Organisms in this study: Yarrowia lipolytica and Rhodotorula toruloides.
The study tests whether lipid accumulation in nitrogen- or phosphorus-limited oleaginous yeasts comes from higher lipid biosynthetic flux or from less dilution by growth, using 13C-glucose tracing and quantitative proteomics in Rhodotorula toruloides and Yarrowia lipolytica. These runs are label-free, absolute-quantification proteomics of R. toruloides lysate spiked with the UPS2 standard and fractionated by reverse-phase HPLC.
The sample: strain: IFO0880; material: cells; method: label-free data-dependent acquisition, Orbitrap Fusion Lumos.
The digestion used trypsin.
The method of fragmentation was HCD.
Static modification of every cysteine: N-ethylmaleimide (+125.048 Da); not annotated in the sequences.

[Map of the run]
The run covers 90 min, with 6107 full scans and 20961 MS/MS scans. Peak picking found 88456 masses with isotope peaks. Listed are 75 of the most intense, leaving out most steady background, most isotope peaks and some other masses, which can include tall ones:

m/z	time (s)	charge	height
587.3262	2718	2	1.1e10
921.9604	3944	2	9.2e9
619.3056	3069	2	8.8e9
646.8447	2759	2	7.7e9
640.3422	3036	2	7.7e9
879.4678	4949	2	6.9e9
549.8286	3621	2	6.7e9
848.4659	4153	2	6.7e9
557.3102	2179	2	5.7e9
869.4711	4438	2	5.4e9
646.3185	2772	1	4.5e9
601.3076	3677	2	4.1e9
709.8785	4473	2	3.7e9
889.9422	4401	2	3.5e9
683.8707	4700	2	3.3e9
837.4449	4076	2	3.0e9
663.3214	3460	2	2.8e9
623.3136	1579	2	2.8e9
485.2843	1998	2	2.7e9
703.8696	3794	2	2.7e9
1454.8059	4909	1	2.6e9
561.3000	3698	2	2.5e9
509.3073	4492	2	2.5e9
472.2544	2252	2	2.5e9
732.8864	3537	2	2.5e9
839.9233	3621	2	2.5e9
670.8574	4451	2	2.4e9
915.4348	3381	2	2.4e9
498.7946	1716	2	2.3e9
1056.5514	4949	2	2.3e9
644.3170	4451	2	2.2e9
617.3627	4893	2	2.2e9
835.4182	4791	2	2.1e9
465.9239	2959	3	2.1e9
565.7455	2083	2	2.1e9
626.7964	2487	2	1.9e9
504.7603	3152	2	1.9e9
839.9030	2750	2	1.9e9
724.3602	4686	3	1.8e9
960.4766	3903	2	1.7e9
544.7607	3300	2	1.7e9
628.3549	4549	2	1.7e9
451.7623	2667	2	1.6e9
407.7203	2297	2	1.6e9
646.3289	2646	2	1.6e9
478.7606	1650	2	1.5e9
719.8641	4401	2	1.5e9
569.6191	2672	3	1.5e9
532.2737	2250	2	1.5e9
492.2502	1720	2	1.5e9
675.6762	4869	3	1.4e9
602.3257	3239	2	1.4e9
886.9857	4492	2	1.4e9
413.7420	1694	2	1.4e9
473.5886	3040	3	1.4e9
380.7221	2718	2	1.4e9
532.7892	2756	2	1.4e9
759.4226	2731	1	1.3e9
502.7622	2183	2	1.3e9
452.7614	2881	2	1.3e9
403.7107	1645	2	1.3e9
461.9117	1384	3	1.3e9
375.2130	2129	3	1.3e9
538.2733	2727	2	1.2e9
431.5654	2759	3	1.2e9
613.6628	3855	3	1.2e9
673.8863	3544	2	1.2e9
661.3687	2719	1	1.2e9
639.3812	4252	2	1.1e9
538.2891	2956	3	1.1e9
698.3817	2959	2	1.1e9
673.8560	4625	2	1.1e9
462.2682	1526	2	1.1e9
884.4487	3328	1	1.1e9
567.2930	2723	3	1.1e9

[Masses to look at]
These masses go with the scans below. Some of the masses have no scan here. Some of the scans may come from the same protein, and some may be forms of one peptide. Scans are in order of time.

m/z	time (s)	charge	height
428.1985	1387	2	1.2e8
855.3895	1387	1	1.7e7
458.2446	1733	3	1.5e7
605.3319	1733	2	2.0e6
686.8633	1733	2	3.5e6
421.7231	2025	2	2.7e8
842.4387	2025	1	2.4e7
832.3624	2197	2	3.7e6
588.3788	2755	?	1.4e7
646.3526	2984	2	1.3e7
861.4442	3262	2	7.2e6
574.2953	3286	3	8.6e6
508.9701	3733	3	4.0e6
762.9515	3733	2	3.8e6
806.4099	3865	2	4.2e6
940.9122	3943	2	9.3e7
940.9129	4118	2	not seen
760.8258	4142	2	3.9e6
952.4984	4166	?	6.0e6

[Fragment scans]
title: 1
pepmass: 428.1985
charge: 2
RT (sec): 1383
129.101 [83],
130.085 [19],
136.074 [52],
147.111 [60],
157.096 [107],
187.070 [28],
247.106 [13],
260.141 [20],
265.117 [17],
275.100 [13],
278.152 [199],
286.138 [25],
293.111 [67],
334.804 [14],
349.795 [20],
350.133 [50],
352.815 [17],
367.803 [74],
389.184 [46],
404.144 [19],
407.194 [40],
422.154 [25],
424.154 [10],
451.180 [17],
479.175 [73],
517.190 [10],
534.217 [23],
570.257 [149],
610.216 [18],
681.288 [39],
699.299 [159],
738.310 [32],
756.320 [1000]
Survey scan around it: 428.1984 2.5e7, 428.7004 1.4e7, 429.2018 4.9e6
Peptide call: VGEYEMK (confidence 0.99)
Source protein: DNA sliding clamp PCNA (AAT19DRAFT_16318, A0A2T0A2Z8)
Peak annotations: a2 = 129.10, y1-NH3 = 130.09, immonium Y = 136.07, y1 = 147.11, b2 = 157.10, int(GE) = 187.07, y2-H2O = 260.14, int(EY-CO) = 265.12, int(EY-H2O) = 275.10, y2 = 278.15, b3 = 286.14, int(EY) = 293.11, int(GEY) = 350.13, y3-H2O = 389.18, int(EYE-H2O) = 404.14, y3 = 407.19, int(EYE) = 422.15, int(YEM) = 424.15, int(GEYE) = 479.18, y4 = 570.26, y5-H2O = 681.29, y5 = 699.30, y6-H2O = 738.31, y6 = 756.32

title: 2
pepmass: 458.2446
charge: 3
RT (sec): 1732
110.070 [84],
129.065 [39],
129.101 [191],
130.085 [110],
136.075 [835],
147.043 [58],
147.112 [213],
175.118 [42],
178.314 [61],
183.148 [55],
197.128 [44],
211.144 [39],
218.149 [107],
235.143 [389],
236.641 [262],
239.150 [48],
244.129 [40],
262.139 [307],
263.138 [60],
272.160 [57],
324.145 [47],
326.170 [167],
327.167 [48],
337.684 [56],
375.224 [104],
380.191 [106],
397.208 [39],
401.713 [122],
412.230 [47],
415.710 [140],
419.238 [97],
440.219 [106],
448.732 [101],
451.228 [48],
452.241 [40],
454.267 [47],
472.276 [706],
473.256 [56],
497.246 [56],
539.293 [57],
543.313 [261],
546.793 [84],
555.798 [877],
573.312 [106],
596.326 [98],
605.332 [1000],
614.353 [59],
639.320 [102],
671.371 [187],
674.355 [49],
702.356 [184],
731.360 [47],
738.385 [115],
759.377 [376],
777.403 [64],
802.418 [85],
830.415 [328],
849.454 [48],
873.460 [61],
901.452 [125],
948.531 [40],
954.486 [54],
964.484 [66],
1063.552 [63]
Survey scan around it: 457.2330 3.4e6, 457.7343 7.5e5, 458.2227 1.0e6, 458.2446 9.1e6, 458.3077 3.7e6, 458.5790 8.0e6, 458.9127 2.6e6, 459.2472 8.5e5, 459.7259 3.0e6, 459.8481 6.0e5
Peptide call: YVRPGEGAAPLDK (confidence 0.99)
Source protein: Uncharacterized protein (FGENESH: predicted gene_17.20, A0A0K3CVH7)
Peak annotations: int(GA) = 129.07, y1-H2O = 129.10, y1-NH3 = 130.09, immonium Y = 136.08, y1 = 147.11, int(PL-CO) = 183.15, int(PL) = 211.14, a2 = 235.14, y4 2+ = 236.64, y2-H2O = 244.13, y2 = 262.14, b2 = 263.14, y5 2+ = 272.16, int(PLD) = 326.17, y3 = 375.22, b7 2+ = 380.19, int(APLD) = 397.21, b8 2+ = 415.71, b3 = 419.24, b9 2+ = 451.23, precursor-H2O 3+ = 452.24, y4-H2O = 454.27, y4 = 472.28, y5 = 543.31, y11-H2O 2+ = 546.79, y11 2+ = 555.80, b5 = 573.31, y12-H2O 2+ = 596.33, y12 2+ = 605.33, y6 = 614.35, y7 = 671.37, b6 = 702.36, b7 = 759.38, a8 = 802.42, b8 = 830.42, a9 = 873.46, b9 = 901.45, y10 = 954.49

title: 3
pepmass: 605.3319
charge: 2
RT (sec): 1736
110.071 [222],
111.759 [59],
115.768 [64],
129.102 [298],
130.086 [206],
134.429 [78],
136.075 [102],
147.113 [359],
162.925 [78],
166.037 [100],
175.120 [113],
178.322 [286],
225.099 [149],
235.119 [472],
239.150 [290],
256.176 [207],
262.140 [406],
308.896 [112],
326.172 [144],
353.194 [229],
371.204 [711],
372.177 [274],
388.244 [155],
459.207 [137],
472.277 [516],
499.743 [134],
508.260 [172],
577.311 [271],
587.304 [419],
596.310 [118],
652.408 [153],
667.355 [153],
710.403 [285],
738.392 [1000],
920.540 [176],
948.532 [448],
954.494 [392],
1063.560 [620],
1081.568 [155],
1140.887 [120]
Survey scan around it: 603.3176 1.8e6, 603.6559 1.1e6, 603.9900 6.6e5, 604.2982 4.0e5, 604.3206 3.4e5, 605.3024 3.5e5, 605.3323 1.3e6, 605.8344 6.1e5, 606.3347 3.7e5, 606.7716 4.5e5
Compared with scan 2, this peptide measures about 163.06 Da lighter. The two peak together, so the shorter may have broken off the longer in the ion source. Shared peaks include scan 2's y1, y2, y4 and y10. Moved by the same mass: that scan's b3 to 256.18 (b2 here), b7 to 596.31 (b6 here), b8 to 667.36 (b7 here), b9 to 738.39 (b8 here).
Peptide call: VRPGEGAAPLDK (confidence 0.99)
Source protein: Uncharacterized protein (FGENESH: predicted gene_17.20, A0A0K3CVH7)
Peak annotations: y1-H2O = 129.10, y1-NH3 = 130.09, y1 = 147.11, b2-NH3 = 239.15, b2 = 256.18, y2 = 262.14, int(PLD) = 326.17, y4 = 472.28, b6 = 596.31, b7 = 667.36, b8 = 738.39, b10 = 948.53, y10 = 954.49, b11 = 1063.56

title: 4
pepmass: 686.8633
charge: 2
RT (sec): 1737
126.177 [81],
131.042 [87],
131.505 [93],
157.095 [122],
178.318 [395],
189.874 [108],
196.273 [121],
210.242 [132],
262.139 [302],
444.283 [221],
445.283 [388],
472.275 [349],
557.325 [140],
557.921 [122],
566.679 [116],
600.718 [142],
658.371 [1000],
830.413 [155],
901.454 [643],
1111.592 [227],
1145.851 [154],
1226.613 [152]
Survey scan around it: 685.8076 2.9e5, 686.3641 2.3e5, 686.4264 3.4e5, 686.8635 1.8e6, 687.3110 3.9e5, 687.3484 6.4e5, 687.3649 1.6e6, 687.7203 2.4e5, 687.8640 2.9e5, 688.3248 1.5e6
The same neutral mass as scan 2, in a different charge state and at about the same time. Recurring here: scan 2's b8, b9, y2 and y4.
Peptide call: YVRPGEGAAPLDK (confidence 0.90)
Source protein: Uncharacterized protein (FGENESH: predicted gene_17.20, A0A0K3CVH7)
Peak annotations: y2 = 262.14, y4 = 472.28, b8 = 830.41, b9 = 901.45, b11 = 1111.59, b12 = 1226.61

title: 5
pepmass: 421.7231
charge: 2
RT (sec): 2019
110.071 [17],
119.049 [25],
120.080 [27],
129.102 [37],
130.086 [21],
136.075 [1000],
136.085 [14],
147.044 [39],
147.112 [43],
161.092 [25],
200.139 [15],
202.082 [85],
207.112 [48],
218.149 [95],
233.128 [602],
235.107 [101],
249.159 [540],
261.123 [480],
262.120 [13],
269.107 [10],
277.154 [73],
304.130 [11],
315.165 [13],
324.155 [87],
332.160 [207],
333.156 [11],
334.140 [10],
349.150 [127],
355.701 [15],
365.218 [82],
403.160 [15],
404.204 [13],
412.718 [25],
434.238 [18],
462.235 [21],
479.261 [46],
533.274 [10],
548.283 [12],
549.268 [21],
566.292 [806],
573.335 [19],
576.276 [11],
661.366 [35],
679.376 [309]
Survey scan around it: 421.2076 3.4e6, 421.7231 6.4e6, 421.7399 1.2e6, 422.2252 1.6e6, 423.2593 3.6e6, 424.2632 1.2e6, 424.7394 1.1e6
Peptide call: YLSNFAK (confidence 0.99)
Source protein: DNA sliding clamp PCNA (AAT19DRAFT_16318, A0A2T0A2Z8)
Peak annotations: immonium F = 120.08, y1-H2O = 129.10, y1-NH3 = 130.09, immonium Y = 136.08, y1 = 147.11, y2-H2O = 200.14, int(SN) = 202.08, y2 = 218.15, a2 = 249.16, int(NF) = 262.12, b2 = 277.15, int(LSN) = 315.17, int(NFA) = 333.16, int(SNF) = 349.15, y3 = 365.22, precursor-H2O 2+ = 412.72, y4-NH3 = 462.24, y4 = 479.26, y5-H2O = 548.28, y5-NH3 = 549.27, y5 = 566.29, y6-H2O = 661.37, y6 = 679.38

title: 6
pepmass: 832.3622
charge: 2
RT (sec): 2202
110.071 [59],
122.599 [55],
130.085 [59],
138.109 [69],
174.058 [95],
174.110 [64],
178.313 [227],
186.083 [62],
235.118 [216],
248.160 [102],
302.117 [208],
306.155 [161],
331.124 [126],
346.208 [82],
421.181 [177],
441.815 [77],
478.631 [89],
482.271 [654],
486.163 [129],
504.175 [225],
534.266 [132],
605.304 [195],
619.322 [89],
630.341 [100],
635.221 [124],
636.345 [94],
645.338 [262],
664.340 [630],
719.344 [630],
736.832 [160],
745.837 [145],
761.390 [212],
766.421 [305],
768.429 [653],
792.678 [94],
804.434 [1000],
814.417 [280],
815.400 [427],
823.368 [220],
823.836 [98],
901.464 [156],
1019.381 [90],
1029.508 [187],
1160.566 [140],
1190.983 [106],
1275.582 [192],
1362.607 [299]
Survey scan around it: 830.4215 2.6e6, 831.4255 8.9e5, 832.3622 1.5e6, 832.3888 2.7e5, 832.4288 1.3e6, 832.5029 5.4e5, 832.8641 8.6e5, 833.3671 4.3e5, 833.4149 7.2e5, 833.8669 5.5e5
Peptide call: [Acetyl]-MQSDMQQQYPHTK (confidence 0.99)
Source protein: CCCH zinc finger and SMR domain containing protein (AAT19DRAFT_8627, A0A2T0AHS7)
Peak annotations: immonium H = 110.07, y1-NH3 = 130.09, b1 = 174.06, y2 = 248.16, b2 = 302.12, int(QSD) = 331.12, y4 = 482.27, b4-H2O = 486.16, b4 = 504.18, b5 = 635.22, y5 = 645.34, y12-H2O 2+ = 736.83, y12 2+ = 745.84, b8 = 1019.38, y8 = 1029.51, y10 = 1275.58, y11 = 1362.61

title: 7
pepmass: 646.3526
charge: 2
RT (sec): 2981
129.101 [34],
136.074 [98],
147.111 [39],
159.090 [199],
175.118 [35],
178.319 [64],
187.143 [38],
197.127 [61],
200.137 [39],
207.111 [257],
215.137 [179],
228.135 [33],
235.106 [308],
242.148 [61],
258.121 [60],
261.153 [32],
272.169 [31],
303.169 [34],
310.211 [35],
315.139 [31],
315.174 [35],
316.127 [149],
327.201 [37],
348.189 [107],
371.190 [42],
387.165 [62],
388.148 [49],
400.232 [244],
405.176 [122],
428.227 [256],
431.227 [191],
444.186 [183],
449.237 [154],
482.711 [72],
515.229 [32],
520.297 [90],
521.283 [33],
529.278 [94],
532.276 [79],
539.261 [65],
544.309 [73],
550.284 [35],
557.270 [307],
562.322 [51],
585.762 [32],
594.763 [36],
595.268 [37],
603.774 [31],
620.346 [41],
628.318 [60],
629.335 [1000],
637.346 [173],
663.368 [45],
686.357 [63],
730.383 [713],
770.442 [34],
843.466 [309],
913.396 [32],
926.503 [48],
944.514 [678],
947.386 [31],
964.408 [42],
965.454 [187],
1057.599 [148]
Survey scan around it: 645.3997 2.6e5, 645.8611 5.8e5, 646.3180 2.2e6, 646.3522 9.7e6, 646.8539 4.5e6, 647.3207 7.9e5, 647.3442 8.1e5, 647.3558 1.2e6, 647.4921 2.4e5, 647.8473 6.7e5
Peptide call: AYITLTPAAQSR (confidence 0.99)
Source protein: Phenylacetyl-CoA ligase (AAT19DRAFT_13700, A0A2T0ACC6)
Peak annotations: immonium Y = 136.07, y1 = 175.12, int(IT-CO) = 187.14, int(IT-H2O) = 197.13, a2 = 207.11, int(IT) = 215.14, b2 = 235.11, y6 2+ = 315.17, b3 = 348.19, b4-H2O = 431.23, b4 = 449.24, y10-H2O 2+ = 520.30, y5 = 532.28, b5-H2O = 544.31, b5 = 562.32, y6 = 629.34, precursor-H2O 2+ = 637.35, b6 = 663.37, y7 = 730.38, y8 = 843.47, y9-H2O = 926.50, y9 = 944.51, y10 = 1057.60

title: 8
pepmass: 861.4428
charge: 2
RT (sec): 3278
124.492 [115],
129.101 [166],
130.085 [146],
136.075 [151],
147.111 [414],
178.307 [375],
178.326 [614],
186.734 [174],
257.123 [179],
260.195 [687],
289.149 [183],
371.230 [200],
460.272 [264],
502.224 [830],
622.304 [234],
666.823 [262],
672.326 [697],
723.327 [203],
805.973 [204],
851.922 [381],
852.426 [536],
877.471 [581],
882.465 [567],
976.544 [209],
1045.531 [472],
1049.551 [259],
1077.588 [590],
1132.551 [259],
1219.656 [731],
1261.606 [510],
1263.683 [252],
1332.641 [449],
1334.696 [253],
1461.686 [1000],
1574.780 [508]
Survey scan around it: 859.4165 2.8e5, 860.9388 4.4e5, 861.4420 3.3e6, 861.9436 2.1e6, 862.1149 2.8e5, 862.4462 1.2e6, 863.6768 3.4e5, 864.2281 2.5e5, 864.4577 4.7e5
Peptide call: RTEDGLPIYSEAELK picked at isotope +1 (confidence 0.99)
Source protein: DUF1764 family protein (Rt10032_c06g2746, A0A511KEC3)
Peak annotations: y1-H2O = 129.10, y1-NH3 = 130.09, immonium Y = 136.08, y1 = 147.11, y2 = 260.20, y3-H2O = 371.23, y4 = 460.27, b4 = 502.22, b11-H2O 2+ = 622.30, b12 2+ = 666.82, b6 = 672.33, precursor-H2O 2+ = 851.92, precursor-NH3 2+ = 852.43, b8 = 882.47, b9 = 1045.53, y9 = 1049.55, b10 = 1132.55, y11 = 1219.66, b11 = 1261.61, b12 = 1332.64, y12 = 1334.70, b13 = 1461.69, b14 = 1574.78

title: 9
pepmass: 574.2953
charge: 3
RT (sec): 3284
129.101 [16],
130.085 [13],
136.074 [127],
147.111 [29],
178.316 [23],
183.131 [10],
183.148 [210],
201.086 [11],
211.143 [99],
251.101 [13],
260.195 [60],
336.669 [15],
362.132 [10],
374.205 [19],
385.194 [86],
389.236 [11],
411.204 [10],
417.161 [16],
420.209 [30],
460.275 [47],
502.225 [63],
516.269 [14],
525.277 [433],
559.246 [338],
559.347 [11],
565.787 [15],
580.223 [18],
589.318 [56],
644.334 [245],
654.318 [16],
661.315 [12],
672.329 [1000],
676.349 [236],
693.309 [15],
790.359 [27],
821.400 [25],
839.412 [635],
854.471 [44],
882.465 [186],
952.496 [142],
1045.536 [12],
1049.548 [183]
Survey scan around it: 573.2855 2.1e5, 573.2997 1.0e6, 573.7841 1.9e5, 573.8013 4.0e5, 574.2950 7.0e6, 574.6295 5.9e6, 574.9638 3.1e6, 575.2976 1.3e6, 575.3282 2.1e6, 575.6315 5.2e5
Peptide call: RTEDGLPIYSEAELK (confidence 0.99)
Source protein: DUF1764 family protein (Rt10032_c06g2746, A0A511KEC3)
Peak annotations: y1-H2O = 129.10, y1-NH3 = 130.09, immonium Y = 136.07, y1 = 147.11, int(LP-CO) = 183.15, int(EA) = 201.09, int(LP) = 211.14, int(YS) = 251.10, y2 = 260.20, b6 2+ = 336.67, int(PIY) = 374.21, b7 2+ = 385.19, y3 = 389.24, y7-H2O 2+ = 411.20, int(SEAE) = 417.16, y7 2+ = 420.21, y4 = 460.28, b4 = 502.23, y9-H2O 2+ = 516.27, y9 2+ = 525.28, b5 = 559.25, y5 = 589.32, a6 = 644.33, b6-H2O = 654.32, int(PIYSEA) = 661.32, b6 = 672.33, y6 = 676.35, y7-H2O = 821.40, y7 = 839.41, a8 = 854.47, b8 = 882.47, y8 = 952.50, b9 = 1045.54, y9 = 1049.55

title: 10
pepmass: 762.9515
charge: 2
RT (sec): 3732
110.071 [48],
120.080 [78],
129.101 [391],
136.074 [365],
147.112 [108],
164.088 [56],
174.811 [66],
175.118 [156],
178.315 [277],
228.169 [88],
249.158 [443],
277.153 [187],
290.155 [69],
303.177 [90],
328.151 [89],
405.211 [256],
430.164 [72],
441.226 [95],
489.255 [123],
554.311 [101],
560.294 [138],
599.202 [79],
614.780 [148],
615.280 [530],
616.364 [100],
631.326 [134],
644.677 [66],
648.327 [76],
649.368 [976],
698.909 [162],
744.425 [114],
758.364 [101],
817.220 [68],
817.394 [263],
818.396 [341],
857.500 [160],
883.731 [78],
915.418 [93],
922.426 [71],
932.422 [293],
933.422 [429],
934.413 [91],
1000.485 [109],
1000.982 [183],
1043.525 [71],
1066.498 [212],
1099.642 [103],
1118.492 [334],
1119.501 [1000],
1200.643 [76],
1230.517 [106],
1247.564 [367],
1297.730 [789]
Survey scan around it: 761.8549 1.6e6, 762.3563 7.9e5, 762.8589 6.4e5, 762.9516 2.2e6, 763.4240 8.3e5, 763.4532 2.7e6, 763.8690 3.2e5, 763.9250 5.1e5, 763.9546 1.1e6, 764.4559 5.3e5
Peptide call: KVPTELIQVGDVVK (confidence 0.99)
Source protein: P-type Cu(+) transporter (FGENESH: predicted gene_7.222, A0A0K3CLA1)
Peak annotations: y1-H2O = 129.10, y1 = 147.11, b2 = 228.17, int(PTE) = 328.15, int(PTELI) = 554.31, y6 = 616.36, y12 2+ = 649.37, y13 2+ = 698.91, y7 = 744.43, y8 = 857.50, y10 = 1099.64, y12 = 1297.73
Looks chimeric with: YLQWDGEAAWQR, 2+, precursor 761.86. Ions: y1 = 175.12, b2 = 277.15, y2 = 303.18, b3 = 405.21, y3 = 489.26, y4 = 560.29, y5 = 631.33, y7 = 817.39, y8 = 932.42, y9 = 1118.49

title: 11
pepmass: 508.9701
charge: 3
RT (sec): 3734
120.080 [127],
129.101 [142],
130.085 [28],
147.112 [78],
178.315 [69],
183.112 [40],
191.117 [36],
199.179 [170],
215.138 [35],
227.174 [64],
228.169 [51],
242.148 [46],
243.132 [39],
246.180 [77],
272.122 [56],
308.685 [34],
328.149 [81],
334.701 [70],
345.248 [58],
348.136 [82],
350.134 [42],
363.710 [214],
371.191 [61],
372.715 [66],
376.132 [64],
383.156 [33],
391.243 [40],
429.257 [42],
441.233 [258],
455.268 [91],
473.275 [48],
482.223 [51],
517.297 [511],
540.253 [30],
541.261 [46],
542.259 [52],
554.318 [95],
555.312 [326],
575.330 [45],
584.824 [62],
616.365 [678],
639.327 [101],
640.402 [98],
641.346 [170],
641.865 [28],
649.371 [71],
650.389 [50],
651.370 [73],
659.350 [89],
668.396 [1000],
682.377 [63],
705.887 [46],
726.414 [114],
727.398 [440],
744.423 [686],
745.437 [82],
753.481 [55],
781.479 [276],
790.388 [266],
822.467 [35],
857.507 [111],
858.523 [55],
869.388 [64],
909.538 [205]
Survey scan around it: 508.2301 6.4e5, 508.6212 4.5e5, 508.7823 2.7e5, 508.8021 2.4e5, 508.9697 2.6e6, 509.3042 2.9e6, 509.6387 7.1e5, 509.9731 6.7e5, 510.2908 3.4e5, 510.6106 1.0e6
Same neutral mass as scan 10, at another charge and at about the same time. Shared peaks include that scan's b2, y1, y6, y7, y8 and y12 2+.
Peptide call: KVPTELIQVGDVVK (confidence 0.99)
Source protein: P-type Cu(+) transporter (FGENESH: predicted gene_7.222, A0A0K3CLA1)
Peak annotations: y1-H2O = 129.10, y1-NH3 = 130.09, y1 = 147.11, int(LI-CO) = 199.18, int(EL-CO) = 215.14, int(LI) = 227.17, b2 = 228.17, int(IQ) = 242.15, int(EL) = 243.13, y2 = 246.18, int(VGD) = 272.12, y6 2+ = 308.69, int(PTE) = 328.15, b6 2+ = 334.70, y3 = 345.25, y7-H2O 2+ = 363.71, int(VGDV) = 371.19, y7 2+ = 372.72, b7 2+ = 391.24, y8 2+ = 429.26, int(PTEL) = 441.23, b8 2+ = 455.27, y5 = 517.30, int(PTELI) = 554.32, b5 = 555.31, y6 = 616.37, a6 = 640.40, y12 2+ = 649.37, b6-H2O = 650.39, b6-NH3 = 651.37, b6 = 668.40, int(PTELIQ) = 682.38, y7-H2O = 726.41, y7-NH3 = 727.40, y7 = 744.42, a7 = 753.48, b7 = 781.48, y8 = 857.51, b8 = 909.54

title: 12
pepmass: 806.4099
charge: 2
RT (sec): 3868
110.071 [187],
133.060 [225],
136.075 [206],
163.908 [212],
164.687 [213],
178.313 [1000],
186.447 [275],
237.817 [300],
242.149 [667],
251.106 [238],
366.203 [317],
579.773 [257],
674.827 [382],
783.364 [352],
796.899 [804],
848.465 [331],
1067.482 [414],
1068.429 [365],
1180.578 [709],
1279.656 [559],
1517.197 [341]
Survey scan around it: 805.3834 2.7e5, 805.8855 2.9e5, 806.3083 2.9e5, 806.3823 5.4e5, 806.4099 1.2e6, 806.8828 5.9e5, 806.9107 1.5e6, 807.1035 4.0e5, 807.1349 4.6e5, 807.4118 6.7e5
Peptide call: LQAMDNSHVALVSLN (confidence 0.90)
Source protein: DNA sliding clamp PCNA (AAT19DRAFT_16318, A0A2T0A2Z8)
Peak annotations: immonium H = 110.07, y1 = 133.06, b2 = 242.15, b13-H2O 2+ = 674.83, b10 = 1067.48, b11 = 1180.58, b12 = 1279.66

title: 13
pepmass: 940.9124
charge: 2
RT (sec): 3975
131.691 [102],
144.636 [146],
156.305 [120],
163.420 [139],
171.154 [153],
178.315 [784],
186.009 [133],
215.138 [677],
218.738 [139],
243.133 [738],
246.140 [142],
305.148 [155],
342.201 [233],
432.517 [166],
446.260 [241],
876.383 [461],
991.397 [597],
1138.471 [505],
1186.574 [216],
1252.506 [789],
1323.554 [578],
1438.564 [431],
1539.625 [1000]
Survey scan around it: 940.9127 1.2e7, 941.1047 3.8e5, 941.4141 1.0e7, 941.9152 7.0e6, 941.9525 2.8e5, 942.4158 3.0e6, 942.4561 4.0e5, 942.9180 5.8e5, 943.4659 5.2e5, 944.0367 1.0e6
Peptide call: ELVTDANFDCSDEGIK (confidence 0.99)
Source protein: DNA sliding clamp PCNA (AAT19DRAFT_16318, A0A2T0A2Z8)
Peak annotations: a2 = 215.14, b2 = 243.13, b3 = 342.20, y4 = 446.26, y7 = 876.38, y8 = 991.40, y9 = 1138.47, y10 = 1252.51, y11 = 1323.55, y12 = 1438.56, y13 = 1539.63

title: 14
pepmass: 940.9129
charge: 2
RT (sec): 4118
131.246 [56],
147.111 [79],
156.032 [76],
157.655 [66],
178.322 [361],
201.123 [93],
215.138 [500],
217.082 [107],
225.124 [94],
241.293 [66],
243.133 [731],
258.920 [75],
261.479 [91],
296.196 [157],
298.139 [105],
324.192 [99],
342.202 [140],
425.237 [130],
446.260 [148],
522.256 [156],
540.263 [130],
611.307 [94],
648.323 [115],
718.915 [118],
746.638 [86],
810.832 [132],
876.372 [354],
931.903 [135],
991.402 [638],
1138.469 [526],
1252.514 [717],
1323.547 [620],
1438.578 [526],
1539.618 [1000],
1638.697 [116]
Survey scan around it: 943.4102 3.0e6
Same precursor as scan 13, but 2 min later. The peaks in common include that scan's y4, y7, y8, y9, y10, y11, y12 and y13.
Peptide call: ELVTDANFDCSDEGIK (confidence 0.99)
Source protein: DNA sliding clamp PCNA (AAT19DRAFT_16318, A0A2T0A2Z8)
Peak annotations: y1 = 147.11, int(VT) = 201.12, a2 = 215.14, int(TD) = 217.08, b2-H2O = 225.12, b2 = 243.13, b3-H2O = 324.19, b3 = 342.20, b4-H2O = 425.24, y4 = 446.26, b5-H2O = 540.26, b6-H2O = 611.31, y6 = 648.32, y14-H2O 2+ = 810.83, y7 = 876.37, precursor-H2O 2+ = 931.90, y8 = 991.40, y9 = 1138.47, y10 = 1252.51, y11 = 1323.55, y12 = 1438.58, y13 = 1539.62, y14 = 1638.70

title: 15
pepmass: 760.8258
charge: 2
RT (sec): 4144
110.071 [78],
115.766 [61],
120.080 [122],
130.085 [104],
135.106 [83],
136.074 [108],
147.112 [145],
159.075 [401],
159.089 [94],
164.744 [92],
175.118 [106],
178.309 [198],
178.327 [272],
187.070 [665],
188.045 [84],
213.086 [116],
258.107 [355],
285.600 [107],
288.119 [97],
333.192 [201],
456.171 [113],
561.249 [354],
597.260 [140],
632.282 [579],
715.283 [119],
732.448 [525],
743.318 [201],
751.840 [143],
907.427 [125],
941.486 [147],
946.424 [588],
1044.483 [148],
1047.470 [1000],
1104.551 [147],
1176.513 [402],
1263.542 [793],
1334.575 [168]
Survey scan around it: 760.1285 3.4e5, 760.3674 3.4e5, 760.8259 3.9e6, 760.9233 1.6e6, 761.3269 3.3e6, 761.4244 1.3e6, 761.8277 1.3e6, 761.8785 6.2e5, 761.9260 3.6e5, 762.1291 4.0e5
Peptide call: DAASETWQACWK (confidence 0.99)
Source protein: Exportin-T (FGENESH: predicted gene_15.149, A0A0K3CQM6)
Peak annotations: y1-NH3 = 130.09, y1 = 147.11, a2 = 159.08, immonium W = 159.09, b2 = 187.07, b3 = 258.11, int(ASE) = 288.12, y2 = 333.19, b5-H2O = 456.17, y3 = 561.25, y4 = 632.28, y5-NH3 = 743.32, y6 = 946.42, y7 = 1047.47, y8 = 1176.51, y9 = 1263.54, y10 = 1334.58

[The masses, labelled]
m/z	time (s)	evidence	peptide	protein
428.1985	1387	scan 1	VGEYEMK	DNA sliding clamp PCNA (A0A2T0A2Z8)
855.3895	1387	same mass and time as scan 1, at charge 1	VGEYEMK	DNA sliding clamp PCNA (A0A2T0A2Z8)
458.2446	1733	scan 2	YVRPGEGAAPLDK	Uncharacterized protein (A0A0K3CVH7)
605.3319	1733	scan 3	VRPGEGAAPLDK	Uncharacterized protein (A0A0K3CVH7)
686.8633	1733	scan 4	YVRPGEGAAPLDK	Uncharacterized protein (A0A0K3CVH7)
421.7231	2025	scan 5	YLSNFAK	DNA sliding clamp PCNA (A0A2T0A2Z8)
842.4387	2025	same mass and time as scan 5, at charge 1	YLSNFAK	DNA sliding clamp PCNA (A0A2T0A2Z8)
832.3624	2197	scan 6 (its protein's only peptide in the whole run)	[Acetyl]-MQSDMQQQYPHTK	CCCH zinc finger and SMR domain containing protein (A0A2T0AHS7) (rests on one peptide)
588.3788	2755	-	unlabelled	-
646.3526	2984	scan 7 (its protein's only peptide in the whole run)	AYITLTPAAQSR	Phenylacetyl-CoA ligase (A0A2T0ACC6) (rests on one peptide)
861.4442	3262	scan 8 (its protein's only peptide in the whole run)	RTEDGLPIYSEAELK picked at isotope +1	DUF1764 family protein (A0A511KEC3) (rests on one peptide)
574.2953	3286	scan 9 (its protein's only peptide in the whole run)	RTEDGLPIYSEAELK	DUF1764 family protein (A0A511KEC3) (rests on one peptide)
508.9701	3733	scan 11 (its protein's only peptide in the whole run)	KVPTELIQVGDVVK	P-type Cu(+) transporter (A0A0K3CLA1) (rests on one peptide)
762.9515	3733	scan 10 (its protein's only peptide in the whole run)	KVPTELIQVGDVVK	P-type Cu(+) transporter (A0A0K3CLA1) (rests on one peptide)
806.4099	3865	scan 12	LQAMDNSHVALVSLN	DNA sliding clamp PCNA (A0A2T0A2Z8)
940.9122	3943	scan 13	ELVTDANFDCSDEGIK	DNA sliding clamp PCNA (A0A2T0A2Z8)
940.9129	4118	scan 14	ELVTDANFDCSDEGIK	DNA sliding clamp PCNA (A0A2T0A2Z8)
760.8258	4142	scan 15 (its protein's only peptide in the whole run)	DAASETWQACWK	Exportin-T (A0A0K3CQM6) (rests on one peptide)
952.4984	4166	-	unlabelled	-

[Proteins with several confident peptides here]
- Scans 1, 5, 12, 13 and 14: 4 peptides of DNA sliding clamp PCNA (AAT19DRAFT_16318, A0A2T0A2Z8). These scans cover residues 21-51, 111-117 and 344-350 of its 390 residues.
- Scans 2, 3 and 4: 2 peptides of Uncharacterized protein (FGENESH: predicted gene_17.20, A0A0K3CVH7). These scans cover residues 232-244 of its 245 residues.